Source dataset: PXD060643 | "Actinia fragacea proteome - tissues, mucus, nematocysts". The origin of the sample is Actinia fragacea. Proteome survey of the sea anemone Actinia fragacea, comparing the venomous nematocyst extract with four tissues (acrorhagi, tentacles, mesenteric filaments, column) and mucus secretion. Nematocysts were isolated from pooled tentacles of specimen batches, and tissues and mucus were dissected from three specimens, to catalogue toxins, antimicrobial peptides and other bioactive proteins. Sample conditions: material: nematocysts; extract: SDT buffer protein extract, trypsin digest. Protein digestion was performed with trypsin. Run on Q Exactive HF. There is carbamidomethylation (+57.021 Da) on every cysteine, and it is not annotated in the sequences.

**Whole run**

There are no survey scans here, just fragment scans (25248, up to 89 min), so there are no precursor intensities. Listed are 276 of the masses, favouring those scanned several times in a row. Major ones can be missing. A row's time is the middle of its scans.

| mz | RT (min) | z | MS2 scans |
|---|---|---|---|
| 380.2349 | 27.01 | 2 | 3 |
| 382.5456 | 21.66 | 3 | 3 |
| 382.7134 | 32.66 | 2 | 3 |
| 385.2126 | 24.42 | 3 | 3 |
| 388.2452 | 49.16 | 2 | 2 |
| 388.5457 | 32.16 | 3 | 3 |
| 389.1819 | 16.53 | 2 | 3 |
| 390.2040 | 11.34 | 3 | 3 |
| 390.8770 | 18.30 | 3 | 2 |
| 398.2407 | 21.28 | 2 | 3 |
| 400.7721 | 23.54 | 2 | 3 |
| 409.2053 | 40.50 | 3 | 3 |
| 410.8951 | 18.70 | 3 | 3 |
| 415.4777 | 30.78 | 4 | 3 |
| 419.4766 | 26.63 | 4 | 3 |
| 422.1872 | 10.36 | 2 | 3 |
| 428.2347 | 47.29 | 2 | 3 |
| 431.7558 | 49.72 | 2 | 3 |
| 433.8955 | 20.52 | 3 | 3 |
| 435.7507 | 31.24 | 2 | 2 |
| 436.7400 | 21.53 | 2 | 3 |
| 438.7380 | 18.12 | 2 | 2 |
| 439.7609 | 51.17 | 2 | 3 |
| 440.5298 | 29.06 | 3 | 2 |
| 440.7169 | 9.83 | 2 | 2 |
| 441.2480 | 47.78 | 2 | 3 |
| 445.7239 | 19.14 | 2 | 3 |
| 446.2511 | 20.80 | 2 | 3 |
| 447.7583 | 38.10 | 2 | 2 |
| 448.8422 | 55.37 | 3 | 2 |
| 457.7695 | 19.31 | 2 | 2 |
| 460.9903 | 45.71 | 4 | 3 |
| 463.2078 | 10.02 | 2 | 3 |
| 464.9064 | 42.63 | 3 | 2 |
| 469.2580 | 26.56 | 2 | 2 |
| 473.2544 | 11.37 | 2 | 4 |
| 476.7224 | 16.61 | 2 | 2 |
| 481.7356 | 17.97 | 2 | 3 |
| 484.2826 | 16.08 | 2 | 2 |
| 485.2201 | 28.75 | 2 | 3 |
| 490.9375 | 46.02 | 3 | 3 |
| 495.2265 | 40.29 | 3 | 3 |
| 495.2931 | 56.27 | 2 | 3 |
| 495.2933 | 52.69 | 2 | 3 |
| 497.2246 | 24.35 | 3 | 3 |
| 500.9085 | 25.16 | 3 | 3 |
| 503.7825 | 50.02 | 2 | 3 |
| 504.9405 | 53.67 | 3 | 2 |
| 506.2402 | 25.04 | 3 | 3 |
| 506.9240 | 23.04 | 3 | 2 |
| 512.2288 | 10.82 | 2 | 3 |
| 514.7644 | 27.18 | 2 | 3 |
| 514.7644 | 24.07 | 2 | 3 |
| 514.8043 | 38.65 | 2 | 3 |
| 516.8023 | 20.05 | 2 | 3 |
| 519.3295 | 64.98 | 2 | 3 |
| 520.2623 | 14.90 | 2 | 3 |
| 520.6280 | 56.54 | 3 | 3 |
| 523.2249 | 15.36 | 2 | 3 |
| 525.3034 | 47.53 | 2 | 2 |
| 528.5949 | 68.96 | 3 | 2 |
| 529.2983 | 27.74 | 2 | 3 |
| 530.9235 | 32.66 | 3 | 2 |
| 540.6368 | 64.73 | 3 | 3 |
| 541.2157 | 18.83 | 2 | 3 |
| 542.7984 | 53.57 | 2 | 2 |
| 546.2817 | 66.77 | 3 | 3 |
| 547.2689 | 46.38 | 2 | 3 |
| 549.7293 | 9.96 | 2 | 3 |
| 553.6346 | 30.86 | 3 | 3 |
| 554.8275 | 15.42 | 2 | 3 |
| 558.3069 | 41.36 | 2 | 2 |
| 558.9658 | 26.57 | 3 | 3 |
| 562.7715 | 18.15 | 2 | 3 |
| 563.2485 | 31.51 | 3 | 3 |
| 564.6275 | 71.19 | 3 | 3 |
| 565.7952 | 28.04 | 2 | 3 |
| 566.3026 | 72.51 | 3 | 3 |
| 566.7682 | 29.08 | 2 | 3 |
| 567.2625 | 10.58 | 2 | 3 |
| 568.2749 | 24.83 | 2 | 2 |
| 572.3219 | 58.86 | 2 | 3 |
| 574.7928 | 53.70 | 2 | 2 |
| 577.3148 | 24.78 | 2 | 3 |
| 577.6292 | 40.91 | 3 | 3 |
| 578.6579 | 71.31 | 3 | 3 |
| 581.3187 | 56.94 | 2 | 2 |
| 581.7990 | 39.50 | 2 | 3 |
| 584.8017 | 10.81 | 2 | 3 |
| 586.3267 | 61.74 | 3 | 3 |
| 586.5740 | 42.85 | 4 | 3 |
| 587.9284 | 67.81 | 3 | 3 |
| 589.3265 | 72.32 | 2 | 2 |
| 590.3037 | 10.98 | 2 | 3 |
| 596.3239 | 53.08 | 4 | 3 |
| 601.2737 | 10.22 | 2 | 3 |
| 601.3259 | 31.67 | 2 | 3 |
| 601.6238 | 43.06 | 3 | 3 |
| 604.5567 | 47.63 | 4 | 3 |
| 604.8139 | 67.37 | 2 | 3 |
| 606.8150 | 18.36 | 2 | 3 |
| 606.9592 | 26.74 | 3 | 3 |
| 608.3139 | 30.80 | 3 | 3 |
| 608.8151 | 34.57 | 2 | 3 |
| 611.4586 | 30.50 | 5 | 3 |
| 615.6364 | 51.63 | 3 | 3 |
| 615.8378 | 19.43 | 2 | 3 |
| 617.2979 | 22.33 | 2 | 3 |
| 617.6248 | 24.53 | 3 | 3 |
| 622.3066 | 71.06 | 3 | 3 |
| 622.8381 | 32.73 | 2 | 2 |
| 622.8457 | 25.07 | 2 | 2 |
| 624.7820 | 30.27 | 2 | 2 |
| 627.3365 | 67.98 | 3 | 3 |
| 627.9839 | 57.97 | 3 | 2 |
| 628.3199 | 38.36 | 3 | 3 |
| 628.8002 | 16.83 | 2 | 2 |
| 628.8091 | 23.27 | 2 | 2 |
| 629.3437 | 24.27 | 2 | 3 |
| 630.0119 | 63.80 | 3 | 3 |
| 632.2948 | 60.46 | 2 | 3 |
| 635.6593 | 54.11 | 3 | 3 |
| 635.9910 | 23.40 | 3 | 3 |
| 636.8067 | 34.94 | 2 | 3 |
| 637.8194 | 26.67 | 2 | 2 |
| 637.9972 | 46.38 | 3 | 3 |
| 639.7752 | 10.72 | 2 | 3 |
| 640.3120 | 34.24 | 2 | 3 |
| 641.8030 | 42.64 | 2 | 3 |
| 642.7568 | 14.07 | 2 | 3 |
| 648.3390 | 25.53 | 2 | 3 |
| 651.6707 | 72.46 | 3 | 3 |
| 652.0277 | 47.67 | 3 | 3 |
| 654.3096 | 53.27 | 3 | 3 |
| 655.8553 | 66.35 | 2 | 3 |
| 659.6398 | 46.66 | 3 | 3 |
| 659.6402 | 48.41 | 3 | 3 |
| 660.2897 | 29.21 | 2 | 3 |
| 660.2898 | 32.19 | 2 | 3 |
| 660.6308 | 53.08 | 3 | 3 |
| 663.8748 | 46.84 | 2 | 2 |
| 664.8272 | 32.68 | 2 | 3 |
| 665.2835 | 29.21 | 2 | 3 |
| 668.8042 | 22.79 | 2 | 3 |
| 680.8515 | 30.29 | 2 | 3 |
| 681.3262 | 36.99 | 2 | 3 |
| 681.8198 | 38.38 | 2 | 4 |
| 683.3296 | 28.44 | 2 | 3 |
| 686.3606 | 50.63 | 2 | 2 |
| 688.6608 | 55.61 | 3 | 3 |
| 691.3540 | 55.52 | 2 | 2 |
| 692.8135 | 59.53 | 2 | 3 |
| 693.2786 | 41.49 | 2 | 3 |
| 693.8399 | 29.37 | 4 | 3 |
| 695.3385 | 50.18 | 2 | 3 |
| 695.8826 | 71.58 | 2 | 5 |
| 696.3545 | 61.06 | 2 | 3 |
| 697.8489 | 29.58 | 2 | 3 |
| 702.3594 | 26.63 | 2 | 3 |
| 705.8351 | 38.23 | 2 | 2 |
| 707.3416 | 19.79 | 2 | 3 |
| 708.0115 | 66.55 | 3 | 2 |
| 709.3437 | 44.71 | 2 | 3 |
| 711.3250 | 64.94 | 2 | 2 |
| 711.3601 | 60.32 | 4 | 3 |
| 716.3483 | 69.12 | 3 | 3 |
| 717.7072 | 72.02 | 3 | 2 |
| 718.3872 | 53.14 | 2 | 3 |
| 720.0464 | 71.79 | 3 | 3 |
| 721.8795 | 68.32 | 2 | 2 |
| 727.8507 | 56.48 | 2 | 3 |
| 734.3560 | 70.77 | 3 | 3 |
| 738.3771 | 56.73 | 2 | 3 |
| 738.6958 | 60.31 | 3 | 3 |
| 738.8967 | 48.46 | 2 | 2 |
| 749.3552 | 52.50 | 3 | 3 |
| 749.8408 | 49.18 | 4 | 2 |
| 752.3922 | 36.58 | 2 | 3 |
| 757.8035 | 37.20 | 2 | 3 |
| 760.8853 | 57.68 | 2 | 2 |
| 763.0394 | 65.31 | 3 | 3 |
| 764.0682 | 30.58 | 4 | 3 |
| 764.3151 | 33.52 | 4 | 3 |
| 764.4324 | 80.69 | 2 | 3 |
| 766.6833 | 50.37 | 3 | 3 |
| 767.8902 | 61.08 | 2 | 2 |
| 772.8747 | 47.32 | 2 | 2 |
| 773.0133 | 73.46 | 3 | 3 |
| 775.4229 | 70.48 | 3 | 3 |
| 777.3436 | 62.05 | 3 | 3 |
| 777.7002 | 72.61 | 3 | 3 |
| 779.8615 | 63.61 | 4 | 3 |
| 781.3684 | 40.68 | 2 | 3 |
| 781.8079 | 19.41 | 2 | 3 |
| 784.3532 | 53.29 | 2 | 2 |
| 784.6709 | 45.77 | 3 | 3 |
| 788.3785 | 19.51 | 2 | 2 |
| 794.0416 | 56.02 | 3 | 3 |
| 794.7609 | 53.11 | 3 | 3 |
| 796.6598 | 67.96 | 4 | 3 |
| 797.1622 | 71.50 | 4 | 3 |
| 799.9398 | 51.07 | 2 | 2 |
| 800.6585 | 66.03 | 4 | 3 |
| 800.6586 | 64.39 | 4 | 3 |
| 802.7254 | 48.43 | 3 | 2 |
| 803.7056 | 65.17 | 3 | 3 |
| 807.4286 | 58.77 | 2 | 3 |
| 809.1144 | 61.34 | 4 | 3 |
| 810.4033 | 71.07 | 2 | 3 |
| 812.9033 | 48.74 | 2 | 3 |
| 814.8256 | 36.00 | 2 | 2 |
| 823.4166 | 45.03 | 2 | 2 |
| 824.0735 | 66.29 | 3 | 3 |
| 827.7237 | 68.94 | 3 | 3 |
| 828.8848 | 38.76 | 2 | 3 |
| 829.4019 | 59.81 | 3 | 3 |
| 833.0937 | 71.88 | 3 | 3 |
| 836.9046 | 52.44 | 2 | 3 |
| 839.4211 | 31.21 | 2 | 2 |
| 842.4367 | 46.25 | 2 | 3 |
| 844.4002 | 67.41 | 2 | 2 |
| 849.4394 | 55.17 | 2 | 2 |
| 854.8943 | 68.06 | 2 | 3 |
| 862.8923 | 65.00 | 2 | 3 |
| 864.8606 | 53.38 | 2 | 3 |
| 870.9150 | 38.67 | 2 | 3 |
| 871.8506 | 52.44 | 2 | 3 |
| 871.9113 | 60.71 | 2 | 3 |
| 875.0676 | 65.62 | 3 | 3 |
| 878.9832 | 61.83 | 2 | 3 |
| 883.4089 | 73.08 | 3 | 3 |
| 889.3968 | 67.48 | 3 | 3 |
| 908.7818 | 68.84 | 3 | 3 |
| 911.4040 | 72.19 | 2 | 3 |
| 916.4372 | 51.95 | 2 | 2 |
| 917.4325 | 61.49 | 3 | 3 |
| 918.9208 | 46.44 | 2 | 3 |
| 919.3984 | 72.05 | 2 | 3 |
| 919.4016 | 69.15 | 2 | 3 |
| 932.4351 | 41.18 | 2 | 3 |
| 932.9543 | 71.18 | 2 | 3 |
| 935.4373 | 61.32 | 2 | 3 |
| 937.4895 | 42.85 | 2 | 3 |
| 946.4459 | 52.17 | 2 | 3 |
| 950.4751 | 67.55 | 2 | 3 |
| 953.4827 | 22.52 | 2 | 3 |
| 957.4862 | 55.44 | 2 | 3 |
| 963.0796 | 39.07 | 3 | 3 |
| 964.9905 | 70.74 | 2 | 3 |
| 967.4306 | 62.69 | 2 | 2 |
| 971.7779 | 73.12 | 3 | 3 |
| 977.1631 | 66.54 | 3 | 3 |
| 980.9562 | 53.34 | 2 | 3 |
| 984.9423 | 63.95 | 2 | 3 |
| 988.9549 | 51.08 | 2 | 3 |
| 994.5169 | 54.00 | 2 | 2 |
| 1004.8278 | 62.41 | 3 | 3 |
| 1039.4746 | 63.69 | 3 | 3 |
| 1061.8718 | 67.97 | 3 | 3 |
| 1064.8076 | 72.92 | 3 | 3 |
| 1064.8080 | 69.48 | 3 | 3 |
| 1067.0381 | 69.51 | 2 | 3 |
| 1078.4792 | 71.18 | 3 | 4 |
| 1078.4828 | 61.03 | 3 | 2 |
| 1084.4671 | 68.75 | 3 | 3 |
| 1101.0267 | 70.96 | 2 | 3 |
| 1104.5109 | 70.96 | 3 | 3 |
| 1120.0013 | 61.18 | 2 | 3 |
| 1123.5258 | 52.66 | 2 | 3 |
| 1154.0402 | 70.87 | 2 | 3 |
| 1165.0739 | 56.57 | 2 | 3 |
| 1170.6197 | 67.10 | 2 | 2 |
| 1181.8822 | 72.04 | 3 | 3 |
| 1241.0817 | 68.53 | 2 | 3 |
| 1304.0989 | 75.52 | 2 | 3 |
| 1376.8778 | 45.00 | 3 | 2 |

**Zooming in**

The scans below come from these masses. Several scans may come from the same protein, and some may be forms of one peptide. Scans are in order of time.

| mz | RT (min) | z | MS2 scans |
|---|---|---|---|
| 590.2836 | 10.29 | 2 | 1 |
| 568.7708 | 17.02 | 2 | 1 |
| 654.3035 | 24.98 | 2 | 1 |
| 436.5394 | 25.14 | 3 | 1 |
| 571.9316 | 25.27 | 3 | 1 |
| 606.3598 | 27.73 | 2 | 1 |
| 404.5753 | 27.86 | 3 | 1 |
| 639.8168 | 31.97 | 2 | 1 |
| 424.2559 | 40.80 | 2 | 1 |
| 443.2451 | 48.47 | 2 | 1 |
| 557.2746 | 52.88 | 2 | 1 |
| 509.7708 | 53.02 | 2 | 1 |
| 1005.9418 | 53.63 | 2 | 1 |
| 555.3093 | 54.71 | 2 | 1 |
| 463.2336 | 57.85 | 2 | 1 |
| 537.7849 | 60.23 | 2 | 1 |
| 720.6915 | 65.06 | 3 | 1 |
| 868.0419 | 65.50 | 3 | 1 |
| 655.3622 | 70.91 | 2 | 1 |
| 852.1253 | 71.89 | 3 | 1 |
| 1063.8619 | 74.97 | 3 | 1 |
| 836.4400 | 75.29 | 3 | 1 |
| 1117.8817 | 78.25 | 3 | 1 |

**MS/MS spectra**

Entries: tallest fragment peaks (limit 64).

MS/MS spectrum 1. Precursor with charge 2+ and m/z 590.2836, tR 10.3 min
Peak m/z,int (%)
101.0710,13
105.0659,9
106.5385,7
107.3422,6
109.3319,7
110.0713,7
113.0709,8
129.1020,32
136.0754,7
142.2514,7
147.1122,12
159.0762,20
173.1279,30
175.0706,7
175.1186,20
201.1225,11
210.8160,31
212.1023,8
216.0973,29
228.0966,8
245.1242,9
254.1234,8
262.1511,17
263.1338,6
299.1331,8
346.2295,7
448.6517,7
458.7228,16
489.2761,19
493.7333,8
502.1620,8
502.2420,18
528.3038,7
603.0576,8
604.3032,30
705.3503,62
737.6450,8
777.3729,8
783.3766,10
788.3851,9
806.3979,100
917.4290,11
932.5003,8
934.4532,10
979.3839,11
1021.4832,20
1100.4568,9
Top candidate: ASSQTTDNLSR (very strong)
Source protein: Microtubule-associated protein RP/EB family member 1-like (LOC116288783, A0A6P8H7L8, Actinia tenebrosa)
Annotated peaks:
175.1186,y1
262.1511,y2
489.2761,y4
604.3032,y5
705.3503,y6
806.3979,y7
934.4532,y8
1021.4832,y9
159.0762,b2
245.1242,y2-NH3
788.3851,y7-H2O
917.4290,y8-NH3
458.7228,y8-H2O++
502.2420,y9-H2O++
228.0966,b3-H2O
173.1279,LS-CO internal
175.0706,SS internal
201.1225,LS internal
216.0973,SQ internal
101.0710,imm Q

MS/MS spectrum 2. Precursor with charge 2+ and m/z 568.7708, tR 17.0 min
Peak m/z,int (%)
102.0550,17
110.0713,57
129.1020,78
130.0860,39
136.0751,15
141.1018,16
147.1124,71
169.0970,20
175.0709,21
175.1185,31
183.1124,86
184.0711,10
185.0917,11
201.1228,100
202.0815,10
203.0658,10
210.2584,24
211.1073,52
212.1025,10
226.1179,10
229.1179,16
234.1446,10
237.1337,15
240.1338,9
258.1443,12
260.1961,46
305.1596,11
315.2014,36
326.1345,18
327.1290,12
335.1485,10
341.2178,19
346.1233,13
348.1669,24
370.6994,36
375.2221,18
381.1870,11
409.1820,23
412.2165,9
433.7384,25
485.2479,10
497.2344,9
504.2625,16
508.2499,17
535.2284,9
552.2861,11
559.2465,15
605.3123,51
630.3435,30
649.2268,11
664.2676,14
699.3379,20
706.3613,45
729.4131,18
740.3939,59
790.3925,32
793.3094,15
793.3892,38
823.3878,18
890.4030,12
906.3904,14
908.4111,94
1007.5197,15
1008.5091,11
Top candidate: EVDSTTEDIK (very strong)
Source protein: MICOS complex subunit MIC60 (LOC116307369, A0A6P8J1K4, Actinia tenebrosa)
Annotated peaks:
147.1124,y1
260.1961,y2
375.2221,y3
504.2625,y4
605.3123,y5
706.3613,y6
793.3892,y7
908.4111,y8
229.1179,b2
129.1020,y1-H2O
130.0860,y1-NH3
890.4030,y8-H2O
211.1073,b2-H2O
326.1345,b3-H2O
102.0550,a1
201.1228,a2
346.1233,TED internal
Likely interfering peptide: GDVHVSVEPAK (2+, m/z 569.30): y3 315.2014, b4 409.1820, b5 508.2499, y6 630.3435, y7 729.4131, b8 823.3878

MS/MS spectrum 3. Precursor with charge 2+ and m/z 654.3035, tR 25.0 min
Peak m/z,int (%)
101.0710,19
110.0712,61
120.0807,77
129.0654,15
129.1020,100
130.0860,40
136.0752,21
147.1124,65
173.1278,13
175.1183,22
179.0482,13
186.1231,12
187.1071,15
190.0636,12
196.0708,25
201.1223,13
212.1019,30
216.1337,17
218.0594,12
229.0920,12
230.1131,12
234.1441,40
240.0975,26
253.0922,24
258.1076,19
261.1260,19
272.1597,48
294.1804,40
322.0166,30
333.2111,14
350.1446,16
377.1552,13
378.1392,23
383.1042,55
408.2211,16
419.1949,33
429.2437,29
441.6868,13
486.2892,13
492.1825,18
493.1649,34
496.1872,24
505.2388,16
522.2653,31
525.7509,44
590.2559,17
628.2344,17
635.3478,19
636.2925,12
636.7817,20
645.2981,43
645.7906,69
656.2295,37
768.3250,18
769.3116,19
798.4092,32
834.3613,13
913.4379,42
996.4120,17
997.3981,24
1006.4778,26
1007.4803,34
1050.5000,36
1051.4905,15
Top candidate: QEHDYINNFK (very strong)
Source protein: Microtubule-associated protein RP/EB family member 1-like (LOC116288783, A0A6P8H7L8, Actinia tenebrosa)
Annotated peaks:
147.1124,y1
294.1804,y2
408.2211,y3
522.2653,y4
635.3478,y5
798.4092,y6
913.4379,y7
1050.5000,y8
525.7509,y8++
258.1076,b2
129.1020,y1-H2O
130.0860,y1-NH3
505.2388,y4-NH3
240.0975,b2-H2O
377.1552,b3-H2O
378.1392,b3-NH3
492.1825,b4-H2O
493.1649,b4-NH3
656.2295,b5-NH3
768.3250,b6-H2O
769.3116,b6-NH3
441.6868,b7-H2O++
996.4120,b8-H2O
997.3981,b8-NH3
101.0710,a1
230.1131,a2
645.2981,precursor-H2O++
645.7906,precursor-NH3++
229.0920,NN internal
253.0922,HD internal
110.0712,imm H
120.0807,imm F
136.0752,imm Y

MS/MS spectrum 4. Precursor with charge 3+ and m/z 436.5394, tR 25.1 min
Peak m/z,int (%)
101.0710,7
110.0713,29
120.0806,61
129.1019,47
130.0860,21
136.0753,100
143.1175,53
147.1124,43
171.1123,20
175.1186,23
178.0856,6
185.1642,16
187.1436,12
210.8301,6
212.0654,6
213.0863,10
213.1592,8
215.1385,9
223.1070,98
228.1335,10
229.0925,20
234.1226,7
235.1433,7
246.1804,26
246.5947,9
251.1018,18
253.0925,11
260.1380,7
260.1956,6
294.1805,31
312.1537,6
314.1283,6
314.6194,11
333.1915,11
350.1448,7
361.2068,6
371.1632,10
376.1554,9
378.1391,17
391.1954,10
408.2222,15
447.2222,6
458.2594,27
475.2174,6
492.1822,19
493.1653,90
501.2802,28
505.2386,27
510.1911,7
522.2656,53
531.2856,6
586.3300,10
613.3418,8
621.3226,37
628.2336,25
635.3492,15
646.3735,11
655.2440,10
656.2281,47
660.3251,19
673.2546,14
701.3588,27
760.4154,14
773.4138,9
The same neutral mass as scan 3, at another charge and at about the same time. Recurring here: that scan's y1, y2, y3, y4 and y5.
Top candidate: QEHDYINNFK (very strong)
Source protein: Microtubule-associated protein RP/EB family member 1-like (LOC116288783, A0A6P8H7L8, Actinia tenebrosa)
Annotated peaks:
147.1124,y1
294.1805,y2
408.2222,y3
522.2656,y4
635.3492,y5
510.1911,b4
673.2546,b5
129.1019,y1-H2O
130.0860,y1-NH3
391.1954,y3-NH3
505.2386,y4-NH3
378.1391,b3-NH3
492.1822,b4-H2O
493.1653,b4-NH3
246.5947,b4-H2O++
655.2440,b5-H2O
656.2281,b5-NH3
101.0710,a1
228.1335,IN internal
229.0925,NN internal
253.0925,HD internal
110.0713,imm H
120.0806,imm F
136.0753,imm Y

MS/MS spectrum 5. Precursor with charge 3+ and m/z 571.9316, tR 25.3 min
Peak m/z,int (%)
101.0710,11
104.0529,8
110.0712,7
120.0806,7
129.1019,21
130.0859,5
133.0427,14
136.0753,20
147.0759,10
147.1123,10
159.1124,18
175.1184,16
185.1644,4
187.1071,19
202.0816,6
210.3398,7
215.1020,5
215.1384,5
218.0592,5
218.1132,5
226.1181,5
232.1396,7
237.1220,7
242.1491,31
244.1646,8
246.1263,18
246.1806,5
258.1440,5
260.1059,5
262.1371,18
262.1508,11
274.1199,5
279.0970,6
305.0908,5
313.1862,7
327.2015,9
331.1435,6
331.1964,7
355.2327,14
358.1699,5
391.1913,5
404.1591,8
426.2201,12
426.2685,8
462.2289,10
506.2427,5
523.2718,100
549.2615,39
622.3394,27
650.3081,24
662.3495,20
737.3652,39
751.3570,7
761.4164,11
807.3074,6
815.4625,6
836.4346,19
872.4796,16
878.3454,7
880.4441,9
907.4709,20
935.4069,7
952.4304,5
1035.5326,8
Top candidate: VSGCGSMQAVDVPGHGR (very strong)
Source protein: Trichohyalin-like (LOC116294146, A0A6P8HY01, Actinia tenebrosa)
Annotated peaks:
175.1184,y1
232.1396,y2
426.2201,y4
523.2718,y5
262.1371,y5++
622.3394,y6
737.3652,y7
836.4346,y8
907.4709,y9
1035.5326,y10
187.1071,b2
404.1591,b4
807.3074,b8
878.3454,b9
506.2427,y5-NH3
226.1181,b3-H2O
159.1124,a2
215.1020,VD internal
218.0592,GC internal
260.1059,MQ internal
305.0908,SGC internal
331.1435,MQA internal
101.0710,imm Q
104.0529,imm M
110.0712,imm H
133.0427,imm C(cam)

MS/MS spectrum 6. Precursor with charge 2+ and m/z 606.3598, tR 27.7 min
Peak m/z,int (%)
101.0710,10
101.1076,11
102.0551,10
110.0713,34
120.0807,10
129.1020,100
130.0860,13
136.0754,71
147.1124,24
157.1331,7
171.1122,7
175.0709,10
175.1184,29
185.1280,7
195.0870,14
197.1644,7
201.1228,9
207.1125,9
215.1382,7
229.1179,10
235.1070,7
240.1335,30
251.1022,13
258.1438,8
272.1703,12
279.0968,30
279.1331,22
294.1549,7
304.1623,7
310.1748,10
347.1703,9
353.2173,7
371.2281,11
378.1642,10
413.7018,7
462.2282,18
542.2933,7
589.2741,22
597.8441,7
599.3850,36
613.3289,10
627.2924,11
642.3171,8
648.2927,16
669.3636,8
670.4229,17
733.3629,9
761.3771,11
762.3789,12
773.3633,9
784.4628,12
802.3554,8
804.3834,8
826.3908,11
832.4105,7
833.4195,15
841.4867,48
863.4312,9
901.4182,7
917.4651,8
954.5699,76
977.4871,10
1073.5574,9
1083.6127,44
Top candidate: KELGNAPLTIR (very strong)
Source protein: GPI-anchored protein pfl2 (LOC116288024, A0A6P8H562, Actinia tenebrosa)
Annotated peaks:
175.1184,y1
599.3850,y5
670.4229,y6
784.4628,y7
841.4867,y8
954.5699,y9
1083.6127,y10
258.1438,b2
371.2281,b3
542.2933,b5
613.3289,b6
240.1335,b2-H2O
353.2173,b3-H2O
101.1076,a1
597.8441,precursor-NH3++
102.0551,imm E

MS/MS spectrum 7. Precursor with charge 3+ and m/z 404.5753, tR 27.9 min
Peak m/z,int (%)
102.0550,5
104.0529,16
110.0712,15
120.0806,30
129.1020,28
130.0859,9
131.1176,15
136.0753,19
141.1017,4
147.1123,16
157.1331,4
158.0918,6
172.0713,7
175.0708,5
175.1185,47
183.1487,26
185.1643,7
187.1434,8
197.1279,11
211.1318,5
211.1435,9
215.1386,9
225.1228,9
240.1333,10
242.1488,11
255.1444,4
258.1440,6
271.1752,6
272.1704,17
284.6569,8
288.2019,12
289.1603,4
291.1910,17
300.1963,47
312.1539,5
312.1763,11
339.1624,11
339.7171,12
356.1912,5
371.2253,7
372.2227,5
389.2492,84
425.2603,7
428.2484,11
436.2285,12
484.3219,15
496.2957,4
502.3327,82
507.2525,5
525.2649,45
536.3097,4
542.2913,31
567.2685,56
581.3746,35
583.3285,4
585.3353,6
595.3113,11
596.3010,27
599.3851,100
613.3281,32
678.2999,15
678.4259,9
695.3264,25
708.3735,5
Same neutral mass as scan 6, at another charge and at about the same time. Shared peaks include that scan's b2, b3, b5, b6, y1 and y5.
Top candidate: KELGNAPLTIR (very strong)
Source protein: GPI-anchored protein pfl2 (LOC116288024, A0A6P8H562, Actinia tenebrosa)
Annotated peaks:
175.1185,y1
288.2019,y2
389.2492,y3
502.3327,y4
599.3851,y5
300.1963,y5++
258.1440,b2
371.2253,b3
428.2484,b4
542.2913,b5
613.3281,b6
158.0918,y1-NH3
271.1752,y2-NH3
372.2227,y3-NH3
484.3219,y4-H2O
581.3746,y5-H2O
291.1910,y5-H2O++
240.1333,b2-H2O
525.2649,b5-NH3
596.3010,b6-NH3
585.3353,a6
172.0713,GN internal
183.1487,PL-CO internal
187.1434,LT-CO internal
197.1279,LT-H2O internal
211.1435,PL internal
215.1386,LT internal
356.1912,LGNA internal
102.0550,imm E

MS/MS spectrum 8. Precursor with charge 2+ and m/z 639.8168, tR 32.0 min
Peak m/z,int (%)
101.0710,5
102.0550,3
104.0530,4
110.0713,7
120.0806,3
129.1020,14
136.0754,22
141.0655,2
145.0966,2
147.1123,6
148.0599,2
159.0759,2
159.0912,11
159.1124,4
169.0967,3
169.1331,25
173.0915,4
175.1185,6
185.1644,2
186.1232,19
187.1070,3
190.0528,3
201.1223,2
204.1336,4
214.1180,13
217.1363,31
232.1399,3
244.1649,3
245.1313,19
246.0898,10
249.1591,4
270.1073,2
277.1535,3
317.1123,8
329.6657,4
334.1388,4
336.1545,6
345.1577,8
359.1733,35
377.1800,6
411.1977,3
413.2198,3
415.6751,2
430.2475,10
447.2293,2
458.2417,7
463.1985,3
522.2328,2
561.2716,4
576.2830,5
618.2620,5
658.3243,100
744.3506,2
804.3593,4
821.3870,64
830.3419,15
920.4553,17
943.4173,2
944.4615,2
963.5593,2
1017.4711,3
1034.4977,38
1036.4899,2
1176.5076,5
Top candidate: LMNVYPNNTGR (very strong)
Source protein: Trichohyalin-like (LOC116294146, A0A6P8HY01, Actinia tenebrosa)
Annotated peaks:
175.1185,y1
232.1399,y2
447.2293,y4
561.2716,y5
658.3243,y6
329.6657,y6++
821.3870,y7
411.1977,y7++
920.4553,y8
1034.4977,y9
245.1313,b2
359.1733,b3
458.2417,b4
804.3593,y7-NH3
1017.4711,y9-NH3
217.1363,a2
430.2475,a4
141.0655,TG-H2O internal
159.0759,TG internal
186.1232,NV-CO internal
214.1180,NV internal
246.0898,MN internal
345.1577,MNV internal
377.1800,NVY internal
104.0530,imm M
136.0754,imm Y

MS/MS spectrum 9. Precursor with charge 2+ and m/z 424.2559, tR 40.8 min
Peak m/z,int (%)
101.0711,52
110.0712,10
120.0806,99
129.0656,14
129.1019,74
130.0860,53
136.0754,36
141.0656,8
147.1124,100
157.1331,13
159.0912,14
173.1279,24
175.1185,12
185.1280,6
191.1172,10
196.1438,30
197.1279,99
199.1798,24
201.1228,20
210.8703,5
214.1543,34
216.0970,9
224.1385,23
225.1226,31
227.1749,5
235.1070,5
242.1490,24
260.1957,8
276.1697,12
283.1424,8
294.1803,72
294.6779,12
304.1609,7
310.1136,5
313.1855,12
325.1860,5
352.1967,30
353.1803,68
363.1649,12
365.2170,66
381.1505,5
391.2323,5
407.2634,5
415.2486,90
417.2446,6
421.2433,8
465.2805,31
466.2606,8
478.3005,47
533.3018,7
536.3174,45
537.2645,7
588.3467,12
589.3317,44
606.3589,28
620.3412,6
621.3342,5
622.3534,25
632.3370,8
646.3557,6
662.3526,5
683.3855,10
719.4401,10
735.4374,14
Top candidate: QLQLAFK (very strong)
Source protein: Microtubule-associated protein RP/EB family member 1-like (LOC116288783, A0A6P8H7L8, Actinia tenebrosa)
Annotated peaks:
147.1124,y1
294.1803,y2
365.2170,y3
478.3005,y4
606.3589,y5
719.4401,y6
242.1490,b2
129.1019,y1-H2O
130.0860,y1-NH3
276.1697,y2-H2O
589.3317,y5-NH3
224.1385,b2-H2O
225.1226,b2-NH3
352.1967,b3-H2O
353.1803,b3-NH3
465.2805,b4-H2O
466.2606,b4-NH3
536.3174,b5-H2O
683.3855,b6-H2O
101.0711,a1
214.1543,a2
415.2486,precursor-H2O++
157.1331,LA-CO internal
185.1280,LA internal
313.1855,QLA internal
120.0806,imm F

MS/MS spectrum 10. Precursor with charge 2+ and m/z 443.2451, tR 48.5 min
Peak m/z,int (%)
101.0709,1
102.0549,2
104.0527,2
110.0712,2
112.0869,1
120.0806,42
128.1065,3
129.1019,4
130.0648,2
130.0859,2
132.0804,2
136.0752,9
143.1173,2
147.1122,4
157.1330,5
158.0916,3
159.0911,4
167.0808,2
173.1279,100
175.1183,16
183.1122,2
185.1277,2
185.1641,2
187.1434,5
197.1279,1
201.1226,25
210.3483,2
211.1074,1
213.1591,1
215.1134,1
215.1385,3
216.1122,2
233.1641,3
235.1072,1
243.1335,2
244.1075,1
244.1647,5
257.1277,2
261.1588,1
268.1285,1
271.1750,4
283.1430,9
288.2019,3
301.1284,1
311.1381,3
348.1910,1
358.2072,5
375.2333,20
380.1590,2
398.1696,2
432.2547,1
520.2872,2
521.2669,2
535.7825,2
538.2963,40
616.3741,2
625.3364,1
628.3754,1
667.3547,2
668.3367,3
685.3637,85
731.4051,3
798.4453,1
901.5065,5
Top candidate: SLFYSLR (very strong)
Source protein: Trichohyalin-like (LOC116294146, A0A6P8HY01, Actinia tenebrosa)
Annotated peaks:
175.1183,y1
288.2019,y2
375.2333,y3
538.2963,y4
685.3637,y5
798.4453,y6
201.1226,b2
348.1910,b3
158.0916,y1-NH3
271.1750,y2-NH3
358.2072,y3-NH3
520.2872,y4-H2O
521.2669,y4-NH3
667.3547,y5-H2O
668.3367,y5-NH3
183.1122,b2-H2O
173.1279,a2
233.1641,LF-CO internal
261.1588,LF internal
283.1430,FY-CO internal
311.1381,FY internal
380.1590,FYS-H2O internal
398.1696,FYS internal
112.0869,imm R-NH3
120.0806,imm F
136.0752,imm Y

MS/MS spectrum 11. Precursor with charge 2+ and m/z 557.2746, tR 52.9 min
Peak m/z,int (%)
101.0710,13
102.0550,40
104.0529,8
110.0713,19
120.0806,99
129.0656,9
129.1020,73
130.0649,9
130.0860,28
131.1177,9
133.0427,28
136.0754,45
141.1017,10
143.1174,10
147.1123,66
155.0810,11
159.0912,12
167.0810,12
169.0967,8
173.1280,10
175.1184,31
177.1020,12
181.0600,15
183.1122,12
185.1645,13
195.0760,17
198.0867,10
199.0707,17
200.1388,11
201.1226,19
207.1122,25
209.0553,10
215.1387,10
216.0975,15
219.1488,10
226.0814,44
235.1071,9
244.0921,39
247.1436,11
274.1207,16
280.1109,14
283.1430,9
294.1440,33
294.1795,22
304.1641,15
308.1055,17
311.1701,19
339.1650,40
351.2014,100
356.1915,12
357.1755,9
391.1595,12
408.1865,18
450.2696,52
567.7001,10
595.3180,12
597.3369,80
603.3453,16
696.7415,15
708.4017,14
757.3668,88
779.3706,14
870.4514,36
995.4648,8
Top candidate: ENLCFVGFK (very strong)
Source protein: Phosphatidylinositol 4,5-bisphosphate 5-phosphatase A-like (LOC116305212, A0A6P8IYP9, Actinia tenebrosa)
Annotated peaks:
147.1123,y1
294.1795,y2
351.2014,y3
450.2696,y4
597.3369,y5
757.3668,y6
870.4514,y7
244.0921,b2
357.1755,b3
129.1020,y1-H2O
130.0860,y1-NH3
226.0814,b2-H2O
339.1650,b3-H2O
102.0550,a1
216.0975,a2
219.1488,FV-CO internal
247.1436,FV internal
274.1207,LC internal
280.1109,CF-CO internal
304.1641,FVG internal
308.1055,CF internal
120.0806,imm F
133.0427,imm C(cam)

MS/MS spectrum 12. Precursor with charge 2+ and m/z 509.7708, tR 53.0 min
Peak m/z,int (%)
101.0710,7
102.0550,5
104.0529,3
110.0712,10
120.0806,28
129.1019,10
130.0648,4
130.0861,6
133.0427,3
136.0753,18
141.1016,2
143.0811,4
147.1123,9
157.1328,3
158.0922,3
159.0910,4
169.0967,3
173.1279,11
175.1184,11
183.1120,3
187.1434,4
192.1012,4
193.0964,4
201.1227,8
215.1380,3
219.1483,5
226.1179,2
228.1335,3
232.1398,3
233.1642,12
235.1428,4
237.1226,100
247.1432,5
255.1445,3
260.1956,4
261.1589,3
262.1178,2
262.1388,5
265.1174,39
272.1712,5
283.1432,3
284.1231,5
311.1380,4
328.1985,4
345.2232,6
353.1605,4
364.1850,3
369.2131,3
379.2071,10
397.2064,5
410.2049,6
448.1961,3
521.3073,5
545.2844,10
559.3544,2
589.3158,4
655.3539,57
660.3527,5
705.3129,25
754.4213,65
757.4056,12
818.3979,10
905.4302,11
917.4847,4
Top candidate: TYVFYLGR (very strong)
Source protein: Trichohyalin-like (LOC116294146, A0A6P8HY01, Actinia tenebrosa)
Annotated peaks:
175.1184,y1
232.1398,y2
345.2232,y3
655.3539,y5
754.4213,y6
917.4847,y7
265.1174,b2
364.1850,b3
158.0922,y1-NH3
328.1985,y3-NH3
237.1226,a2
219.1483,VF-CO internal
247.1432,VF internal
283.1432,FY-CO internal
311.1380,FY internal
410.2049,YVF internal
120.0806,imm F
136.0753,imm Y

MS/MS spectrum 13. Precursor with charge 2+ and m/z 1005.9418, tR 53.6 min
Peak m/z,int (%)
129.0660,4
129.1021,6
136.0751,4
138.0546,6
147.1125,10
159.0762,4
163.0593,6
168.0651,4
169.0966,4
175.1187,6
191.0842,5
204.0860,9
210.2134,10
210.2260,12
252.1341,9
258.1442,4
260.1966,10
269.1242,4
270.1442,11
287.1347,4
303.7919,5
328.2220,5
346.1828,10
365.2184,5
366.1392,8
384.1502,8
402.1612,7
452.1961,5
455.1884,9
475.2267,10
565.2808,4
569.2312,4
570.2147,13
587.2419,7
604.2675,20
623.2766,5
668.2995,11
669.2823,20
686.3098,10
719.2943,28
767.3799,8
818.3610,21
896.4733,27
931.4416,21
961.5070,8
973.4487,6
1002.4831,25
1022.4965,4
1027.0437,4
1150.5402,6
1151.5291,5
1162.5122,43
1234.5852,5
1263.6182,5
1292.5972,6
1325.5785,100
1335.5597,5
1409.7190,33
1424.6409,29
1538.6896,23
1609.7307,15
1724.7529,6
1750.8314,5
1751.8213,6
Top candidate: GAGTDANVYCALVDEEGNR (very strong)
Source protein: Arachidonate 5-lipoxygenase-like (LOC116294452, A0A6P8HNF4, Actinia tenebrosa)
Annotated peaks:
175.1187,y1
346.1828,y3
475.2267,y4
604.2675,y5
719.2943,y6
818.3610,y7
931.4416,y8
1002.4831,y9
1162.5122,y10
1325.5785,y11
1424.6409,y12
1538.6896,y13
1609.7307,y14
1724.7529,y15
129.0660,b2
287.1347,b4
402.1612,b5
587.2419,b7
686.3098,b8
1292.5972,b13
269.1242,b4-H2O
384.1502,b5-H2O
455.1884,b6-H2O
569.2312,b7-H2O
570.2147,b7-NH3
668.2995,b8-H2O
669.2823,b8-NH3
159.0762,GT internal
136.0751,imm Y

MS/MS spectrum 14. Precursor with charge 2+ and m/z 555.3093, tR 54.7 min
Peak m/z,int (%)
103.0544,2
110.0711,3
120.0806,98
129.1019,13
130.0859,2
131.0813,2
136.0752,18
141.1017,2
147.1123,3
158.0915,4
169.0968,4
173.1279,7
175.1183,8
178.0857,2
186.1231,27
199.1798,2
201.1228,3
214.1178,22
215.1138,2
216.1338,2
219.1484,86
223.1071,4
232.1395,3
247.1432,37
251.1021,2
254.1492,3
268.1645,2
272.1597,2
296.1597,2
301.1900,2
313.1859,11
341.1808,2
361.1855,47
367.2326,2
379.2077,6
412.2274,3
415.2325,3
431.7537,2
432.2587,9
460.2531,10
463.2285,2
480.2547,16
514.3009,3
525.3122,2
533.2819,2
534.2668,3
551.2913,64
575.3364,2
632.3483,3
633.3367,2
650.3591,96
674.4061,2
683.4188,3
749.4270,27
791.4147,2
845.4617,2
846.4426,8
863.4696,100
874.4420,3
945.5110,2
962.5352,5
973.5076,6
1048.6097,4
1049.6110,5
Top candidate: FVNVVATFGR (very strong)
Source protein: Ubiquitin-like protein FUBI (LOC116294370, A0A6P8HRR7, Actinia tenebrosa)
Annotated peaks:
175.1183,y1
232.1395,y2
379.2077,y3
480.2547,y4
551.2913,y5
650.3591,y6
749.4270,y7
863.4696,y8
962.5352,y9
247.1432,b2
361.1855,b3
460.2531,b4
158.0915,y1-NH3
215.1138,y2-NH3
463.2285,y4-NH3
533.2819,y5-H2O
534.2668,y5-NH3
632.3483,y6-H2O
633.3367,y6-NH3
845.4617,y8-H2O
846.4426,y8-NH3
945.5110,y9-NH3
219.1484,a2
432.2587,a4
186.1231,VN-CO internal
214.1178,VN internal
254.1492,VAT-H2O internal
272.1597,VAT internal
313.1859,VNV internal
120.0806,imm F

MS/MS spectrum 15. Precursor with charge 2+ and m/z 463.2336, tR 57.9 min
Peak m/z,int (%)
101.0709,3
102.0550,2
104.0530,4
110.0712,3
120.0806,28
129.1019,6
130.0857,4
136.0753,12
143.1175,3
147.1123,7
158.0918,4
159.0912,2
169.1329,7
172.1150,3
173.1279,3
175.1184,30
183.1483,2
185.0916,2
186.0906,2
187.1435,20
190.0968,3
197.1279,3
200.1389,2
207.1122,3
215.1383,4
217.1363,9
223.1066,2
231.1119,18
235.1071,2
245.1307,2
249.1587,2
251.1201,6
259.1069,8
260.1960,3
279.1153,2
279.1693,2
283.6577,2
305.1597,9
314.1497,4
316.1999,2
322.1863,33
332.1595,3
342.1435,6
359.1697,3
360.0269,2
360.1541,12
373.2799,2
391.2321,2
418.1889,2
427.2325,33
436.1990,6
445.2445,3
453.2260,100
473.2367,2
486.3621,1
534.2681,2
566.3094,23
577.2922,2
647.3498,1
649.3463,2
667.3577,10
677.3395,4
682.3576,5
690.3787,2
Top candidate: NSGTIMFR (very strong)
Source protein: MICOS complex subunit MIC60 (LOC116307369, A0A6P8J1K4, Actinia tenebrosa)
Annotated peaks:
175.1184,y1
322.1863,y2
453.2260,y3
566.3094,y4
283.6577,y4++
667.3577,y5
360.1541,b4
473.2367,b5
158.0918,y1-NH3
305.1597,y2-NH3
436.1990,y3-NH3
649.3463,y5-H2O
342.1435,b4-H2O
187.1435,TI-CO internal
197.1279,TI-H2O internal
215.1383,TI internal
217.1363,IM-CO internal
245.1307,IM internal
251.1201,MF-CO internal
279.1153,MF internal
104.0530,imm M
120.0806,imm F

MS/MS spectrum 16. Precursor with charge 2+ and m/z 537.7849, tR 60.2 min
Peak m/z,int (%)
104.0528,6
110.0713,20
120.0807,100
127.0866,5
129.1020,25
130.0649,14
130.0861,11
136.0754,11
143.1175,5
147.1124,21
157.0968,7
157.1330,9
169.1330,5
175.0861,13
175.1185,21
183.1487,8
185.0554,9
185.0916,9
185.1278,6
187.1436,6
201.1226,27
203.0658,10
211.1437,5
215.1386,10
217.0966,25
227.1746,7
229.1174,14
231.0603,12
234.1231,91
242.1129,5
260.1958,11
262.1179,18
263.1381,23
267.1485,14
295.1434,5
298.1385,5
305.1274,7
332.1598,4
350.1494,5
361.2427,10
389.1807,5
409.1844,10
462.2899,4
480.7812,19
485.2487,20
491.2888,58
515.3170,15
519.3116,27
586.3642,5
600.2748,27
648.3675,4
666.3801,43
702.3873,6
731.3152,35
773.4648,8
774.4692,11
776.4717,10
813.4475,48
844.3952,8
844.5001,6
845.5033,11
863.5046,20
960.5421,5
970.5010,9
Top candidate: NFFFGTTLK (very strong)
Source protein: Trichohyalin-like (LOC116294146, A0A6P8HY01, Actinia tenebrosa)
Annotated peaks:
147.1124,y1
260.1958,y2
361.2427,y3
462.2899,y4
519.3116,y5
666.3801,y6
813.4475,y7
262.1179,b2
409.1844,b3
129.1020,y1-H2O
130.0861,y1-NH3
648.3675,y6-H2O
234.1231,a2
120.0807,imm F

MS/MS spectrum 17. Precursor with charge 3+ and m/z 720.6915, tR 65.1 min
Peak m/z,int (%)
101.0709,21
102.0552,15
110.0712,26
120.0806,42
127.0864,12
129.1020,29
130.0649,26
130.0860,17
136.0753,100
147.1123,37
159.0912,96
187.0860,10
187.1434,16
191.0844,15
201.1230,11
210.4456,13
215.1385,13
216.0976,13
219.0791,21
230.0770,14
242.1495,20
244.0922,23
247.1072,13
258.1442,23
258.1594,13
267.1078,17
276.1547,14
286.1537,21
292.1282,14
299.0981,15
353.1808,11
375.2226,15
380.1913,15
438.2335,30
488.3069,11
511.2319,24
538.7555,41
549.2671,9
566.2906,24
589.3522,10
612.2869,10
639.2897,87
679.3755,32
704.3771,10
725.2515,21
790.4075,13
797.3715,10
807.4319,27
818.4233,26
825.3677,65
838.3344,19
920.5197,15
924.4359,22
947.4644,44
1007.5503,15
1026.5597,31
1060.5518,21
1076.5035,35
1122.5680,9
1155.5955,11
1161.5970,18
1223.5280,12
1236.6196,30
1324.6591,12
Top candidate: HELMQWVNDSLQLQYQK (very strong)
Source protein: Microtubule-associated protein RP/EB family member 1-like (LOC116288783, A0A6P8H7L8, Actinia tenebrosa)
Annotated peaks:
147.1123,y1
438.2335,y3
566.2906,y4
679.3755,y5
807.4319,y6
920.5197,y7
1007.5503,y8
1122.5680,y9
1236.6196,y10
267.1078,b2
380.1913,b3
511.2319,b4
639.2897,b5
825.3677,b6
924.4359,b7
129.1020,y1-H2O
130.0860,y1-NH3
258.1442,y2-NH3
549.2671,y4-NH3
790.4075,y6-NH3
797.3715,a6
201.1230,SL internal
230.0770,ND internal
242.1495,LQ internal
258.1594,WV-CO internal
286.1537,WV internal
292.1282,QY internal
101.0709,imm Q
102.0552,imm E
110.0712,imm H
136.0753,imm Y
159.0912,imm W

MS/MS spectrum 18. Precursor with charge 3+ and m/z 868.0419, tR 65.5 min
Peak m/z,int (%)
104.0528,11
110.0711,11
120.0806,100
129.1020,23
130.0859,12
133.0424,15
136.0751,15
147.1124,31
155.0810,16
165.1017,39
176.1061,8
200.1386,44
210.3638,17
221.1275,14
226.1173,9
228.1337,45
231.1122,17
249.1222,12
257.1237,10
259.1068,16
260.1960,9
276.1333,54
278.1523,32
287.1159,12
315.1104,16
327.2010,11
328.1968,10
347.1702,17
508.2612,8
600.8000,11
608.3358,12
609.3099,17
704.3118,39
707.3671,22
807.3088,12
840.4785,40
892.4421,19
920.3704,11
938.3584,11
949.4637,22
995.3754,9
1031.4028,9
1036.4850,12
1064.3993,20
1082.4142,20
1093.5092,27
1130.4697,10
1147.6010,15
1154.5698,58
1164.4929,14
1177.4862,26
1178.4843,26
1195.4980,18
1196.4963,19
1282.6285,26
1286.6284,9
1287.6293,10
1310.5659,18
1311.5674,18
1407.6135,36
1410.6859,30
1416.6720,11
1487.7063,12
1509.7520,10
Top candidate: no reliable match

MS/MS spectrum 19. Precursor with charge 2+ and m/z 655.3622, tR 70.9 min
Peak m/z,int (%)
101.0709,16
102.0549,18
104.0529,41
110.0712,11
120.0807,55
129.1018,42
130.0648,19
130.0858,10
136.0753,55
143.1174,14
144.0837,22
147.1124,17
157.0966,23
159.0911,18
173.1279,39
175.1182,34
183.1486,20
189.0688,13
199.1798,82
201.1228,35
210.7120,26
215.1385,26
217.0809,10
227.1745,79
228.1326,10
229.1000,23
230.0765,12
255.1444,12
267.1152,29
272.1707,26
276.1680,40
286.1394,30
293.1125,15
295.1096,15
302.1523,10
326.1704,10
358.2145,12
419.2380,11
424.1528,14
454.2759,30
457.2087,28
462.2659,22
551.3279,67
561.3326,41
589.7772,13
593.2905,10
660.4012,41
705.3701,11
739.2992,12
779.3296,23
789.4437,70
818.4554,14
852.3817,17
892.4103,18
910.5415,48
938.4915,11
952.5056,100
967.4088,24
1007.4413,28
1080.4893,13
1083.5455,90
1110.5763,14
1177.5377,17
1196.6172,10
Top candidate: LLMYEVVSSLR (very strong)
Source protein: Uncharacterized protein LOC116304766 (LOC116304766, A0A6P8IU15, Actinia tenebrosa)
Annotated peaks:
175.1182,y1
462.2659,y4
561.3326,y5
660.4012,y6
789.4437,y7
952.5056,y8
1083.5455,y9
227.1745,b2
358.2145,b3
199.1798,a2
424.1528,MYE internal
102.0549,imm E
104.0529,imm M
136.0753,imm Y

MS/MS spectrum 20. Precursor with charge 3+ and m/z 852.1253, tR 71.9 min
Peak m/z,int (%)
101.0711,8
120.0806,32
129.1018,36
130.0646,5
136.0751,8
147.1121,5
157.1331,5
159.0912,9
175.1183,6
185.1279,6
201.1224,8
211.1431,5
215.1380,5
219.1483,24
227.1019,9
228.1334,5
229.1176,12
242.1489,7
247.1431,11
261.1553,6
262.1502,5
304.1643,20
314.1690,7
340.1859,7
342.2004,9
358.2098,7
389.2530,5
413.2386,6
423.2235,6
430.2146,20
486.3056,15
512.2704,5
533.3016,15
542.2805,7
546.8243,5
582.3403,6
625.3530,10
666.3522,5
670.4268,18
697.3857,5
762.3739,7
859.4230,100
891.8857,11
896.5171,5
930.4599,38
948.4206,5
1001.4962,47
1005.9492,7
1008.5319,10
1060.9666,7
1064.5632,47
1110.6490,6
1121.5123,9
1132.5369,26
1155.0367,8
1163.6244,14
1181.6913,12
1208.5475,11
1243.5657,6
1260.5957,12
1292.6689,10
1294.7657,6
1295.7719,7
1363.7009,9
Top candidate: no reliable match

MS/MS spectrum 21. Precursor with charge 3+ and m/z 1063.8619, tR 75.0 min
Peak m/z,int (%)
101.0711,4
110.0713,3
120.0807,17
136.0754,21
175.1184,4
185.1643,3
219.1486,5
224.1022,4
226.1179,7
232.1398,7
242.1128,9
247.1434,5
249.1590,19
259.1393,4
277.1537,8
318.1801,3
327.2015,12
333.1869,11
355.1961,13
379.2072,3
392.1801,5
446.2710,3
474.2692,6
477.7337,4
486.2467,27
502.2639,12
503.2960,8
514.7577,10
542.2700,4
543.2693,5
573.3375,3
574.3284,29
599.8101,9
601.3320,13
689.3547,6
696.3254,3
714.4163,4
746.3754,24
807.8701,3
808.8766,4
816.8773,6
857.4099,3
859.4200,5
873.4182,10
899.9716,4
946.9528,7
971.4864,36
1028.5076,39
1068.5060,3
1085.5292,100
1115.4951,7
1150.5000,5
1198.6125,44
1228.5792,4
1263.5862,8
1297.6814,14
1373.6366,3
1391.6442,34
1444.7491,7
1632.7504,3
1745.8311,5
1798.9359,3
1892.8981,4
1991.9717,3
Top candidate: unknown

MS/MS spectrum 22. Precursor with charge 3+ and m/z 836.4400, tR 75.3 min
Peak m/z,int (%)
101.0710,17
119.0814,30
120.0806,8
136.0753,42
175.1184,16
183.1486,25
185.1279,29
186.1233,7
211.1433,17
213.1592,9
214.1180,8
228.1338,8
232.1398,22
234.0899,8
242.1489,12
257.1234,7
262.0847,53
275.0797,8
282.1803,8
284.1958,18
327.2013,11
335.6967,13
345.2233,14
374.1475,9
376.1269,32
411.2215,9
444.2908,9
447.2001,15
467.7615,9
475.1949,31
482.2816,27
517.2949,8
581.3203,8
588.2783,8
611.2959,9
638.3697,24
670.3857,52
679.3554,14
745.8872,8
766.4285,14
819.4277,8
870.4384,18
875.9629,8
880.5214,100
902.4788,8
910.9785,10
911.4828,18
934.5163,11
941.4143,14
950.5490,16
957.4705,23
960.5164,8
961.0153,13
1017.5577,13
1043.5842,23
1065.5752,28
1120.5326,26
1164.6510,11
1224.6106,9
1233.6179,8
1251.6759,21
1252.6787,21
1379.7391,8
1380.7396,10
Top candidate: TCNVLVALEQQSVDIAQGVHLGR (very strong)
Source protein: S-adenosylmethionine synthase (LOC116303936, A0A6P8IT70, Actinia tenebrosa)
Annotated peaks:
175.1184,y1
232.1398,y2
345.2233,y3
482.2816,y4
638.3697,y6
766.4285,y7
950.5490,y9
1065.5752,y10
1164.6510,y11
1251.6759,y12
1379.7391,y13
910.9785,y17++
960.5164,y18++
262.0847,b2
376.1269,b3
475.1949,b4
588.2783,b5
745.8872,y14-NH3++
234.0899,a2
447.2001,a4
257.1234,AQG internal
284.1958,LVA internal
327.2013,NVL internal
374.1475,CNV internal
101.0710,imm Q
911.4828,y17++ 13C
961.0153,y18++ 13C
1252.6787,y12 13C
1380.7396,y13 13C

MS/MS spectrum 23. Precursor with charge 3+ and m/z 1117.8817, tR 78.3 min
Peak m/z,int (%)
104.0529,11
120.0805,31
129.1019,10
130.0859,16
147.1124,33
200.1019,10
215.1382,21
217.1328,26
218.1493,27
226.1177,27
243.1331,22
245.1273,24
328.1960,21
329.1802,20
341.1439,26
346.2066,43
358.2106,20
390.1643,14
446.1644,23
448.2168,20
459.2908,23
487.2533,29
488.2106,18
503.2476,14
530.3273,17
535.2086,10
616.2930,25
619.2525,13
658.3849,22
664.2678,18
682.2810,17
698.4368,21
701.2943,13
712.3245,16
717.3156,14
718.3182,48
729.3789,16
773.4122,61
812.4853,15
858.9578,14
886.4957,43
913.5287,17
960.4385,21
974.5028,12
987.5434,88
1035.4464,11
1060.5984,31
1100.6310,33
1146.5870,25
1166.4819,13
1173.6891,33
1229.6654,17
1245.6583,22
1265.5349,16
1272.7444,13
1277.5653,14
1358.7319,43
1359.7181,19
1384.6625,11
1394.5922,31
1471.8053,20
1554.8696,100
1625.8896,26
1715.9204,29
Top candidate: EIPENFMVTSEMVEPFLEELTLDQAIQAK (very strong)
Source protein: Arachidonate 5-lipoxygenase-like (LOC116294452, A0A6P8HNF4, Actinia tenebrosa)
Annotated peaks:
147.1124,y1
218.1493,y2
346.2066,y3
459.2908,y4
530.3273,y5
658.3849,y6
773.4122,y7
886.4957,y8
987.5434,y9
1100.6310,y10
1229.6654,y11
1471.8053,y13
1715.9204,y15
243.1331,b2
960.4385,b8
1277.5653,b11
129.1019,y1-H2O
130.0859,y1-NH3
328.1960,y3-H2O
329.1802,y3-NH3
712.3245,b6-H2O
215.1382,a2
200.1019,QA internal
217.1328,PF-CO internal
245.1273,PF internal
341.1439,PEN internal
358.2106,PFL internal
487.2533,EPFL internal
488.2106,PENF internal
616.2930,PFLEE internal
619.2525,PENFM internal
718.3182,PENFMV internal
729.3789,PFLEEL internal
104.0529,imm M
120.0805,imm F

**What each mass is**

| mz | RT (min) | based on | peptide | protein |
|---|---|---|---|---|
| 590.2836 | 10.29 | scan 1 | ASSQTTDNLSR | Microtubule-associated protein RP/EB family member 1-like (A0A6P8H7L8) |
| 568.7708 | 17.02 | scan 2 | EVDSTTEDIK | MICOS complex subunit MIC60 (A0A6P8J1K4) |
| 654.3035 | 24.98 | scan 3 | QEHDYINNFK | Microtubule-associated protein RP/EB family member 1-like (A0A6P8H7L8) |
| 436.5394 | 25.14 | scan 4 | QEHDYINNFK | Microtubule-associated protein RP/EB family member 1-like (A0A6P8H7L8) |
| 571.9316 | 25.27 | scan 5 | VSGCGSMQAVDVPGHGR | Trichohyalin-like (A0A6P8HY01) |
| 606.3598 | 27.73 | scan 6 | KELGNAPLTIR | GPI-anchored protein pfl2 (A0A6P8H562) |
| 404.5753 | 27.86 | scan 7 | KELGNAPLTIR | GPI-anchored protein pfl2 (A0A6P8H562) |
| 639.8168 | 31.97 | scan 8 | LMNVYPNNTGR | Trichohyalin-like (A0A6P8HY01) |
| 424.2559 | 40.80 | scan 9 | QLQLAFK | Microtubule-associated protein RP/EB family member 1-like (A0A6P8H7L8) |
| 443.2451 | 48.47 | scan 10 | SLFYSLR | Trichohyalin-like (A0A6P8HY01) |
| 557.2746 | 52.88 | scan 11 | ENLCFVGFK | Phosphatidylinositol 4,5-bisphosphate 5-phosphatase A-like (A0A6P8IYP9) |
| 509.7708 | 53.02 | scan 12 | TYVFYLGR | Trichohyalin-like (A0A6P8HY01) |
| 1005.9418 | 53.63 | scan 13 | GAGTDANVYCALVDEEGNR | Arachidonate 5-lipoxygenase-like (A0A6P8HNF4) |
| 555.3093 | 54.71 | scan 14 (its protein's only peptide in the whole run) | FVNVVATFGR | Ubiquitin-like protein FUBI (A0A6P8HRR7) (rests on one peptide) |
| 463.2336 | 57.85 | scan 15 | NSGTIMFR | MICOS complex subunit MIC60 (A0A6P8J1K4) |
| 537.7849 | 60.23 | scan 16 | NFFFGTTLK | Trichohyalin-like (A0A6P8HY01) |
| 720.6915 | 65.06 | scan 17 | HELMQWVNDSLQLQYQK | Microtubule-associated protein RP/EB family member 1-like (A0A6P8H7L8) |
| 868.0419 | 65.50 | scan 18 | unknown | - |
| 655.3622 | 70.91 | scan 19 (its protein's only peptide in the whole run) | LLMYEVVSSLR | Uncharacterized protein LOC116304766 (A0A6P8IU15) (rests on one peptide) |
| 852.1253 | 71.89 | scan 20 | unknown | - |
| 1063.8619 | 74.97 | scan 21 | unknown | - |
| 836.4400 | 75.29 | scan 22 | TCNVLVALEQQSVDIAQGVHLGR | S-adenosylmethionine synthase (A0A6P8IT70) |
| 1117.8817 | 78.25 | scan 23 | EIPENFMVTSEMVEPFLEELTLDQAIQAK | Arachidonate 5-lipoxygenase-like (A0A6P8HNF4) |

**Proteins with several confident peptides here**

- Scans 1, 3, 4, 9 and 17: 4 peptides of Microtubule-associated protein RP/EB family member 1-like (LOC116288783, A0A6P8H7L8, Actinia tenebrosa). These scans cover residues 7-34 and 67-83 of its 274 residues.
- Scans 2 and 15: 2 peptides of MICOS complex subunit MIC60 (LOC116307369, A0A6P8J1K4, Actinia tenebrosa). These scans cover residues 20-27 and 272-281 of its 823 residues.
- Scans 5, 8, 10, 12 and 16: 5 peptides of Trichohyalin-like (LOC116294146, A0A6P8HY01, Actinia tenebrosa). These scans cover residues 113-129, 177-184, 196-202, 231-241 and 2014-2022 of its 2391 residues.
- Scans 13 and 23: 2 peptides of Arachidonate 5-lipoxygenase-like (LOC116294452, A0A6P8HNF4, Actinia tenebrosa). These scans cover residues 22-40 and 251-279 of its 668 residues.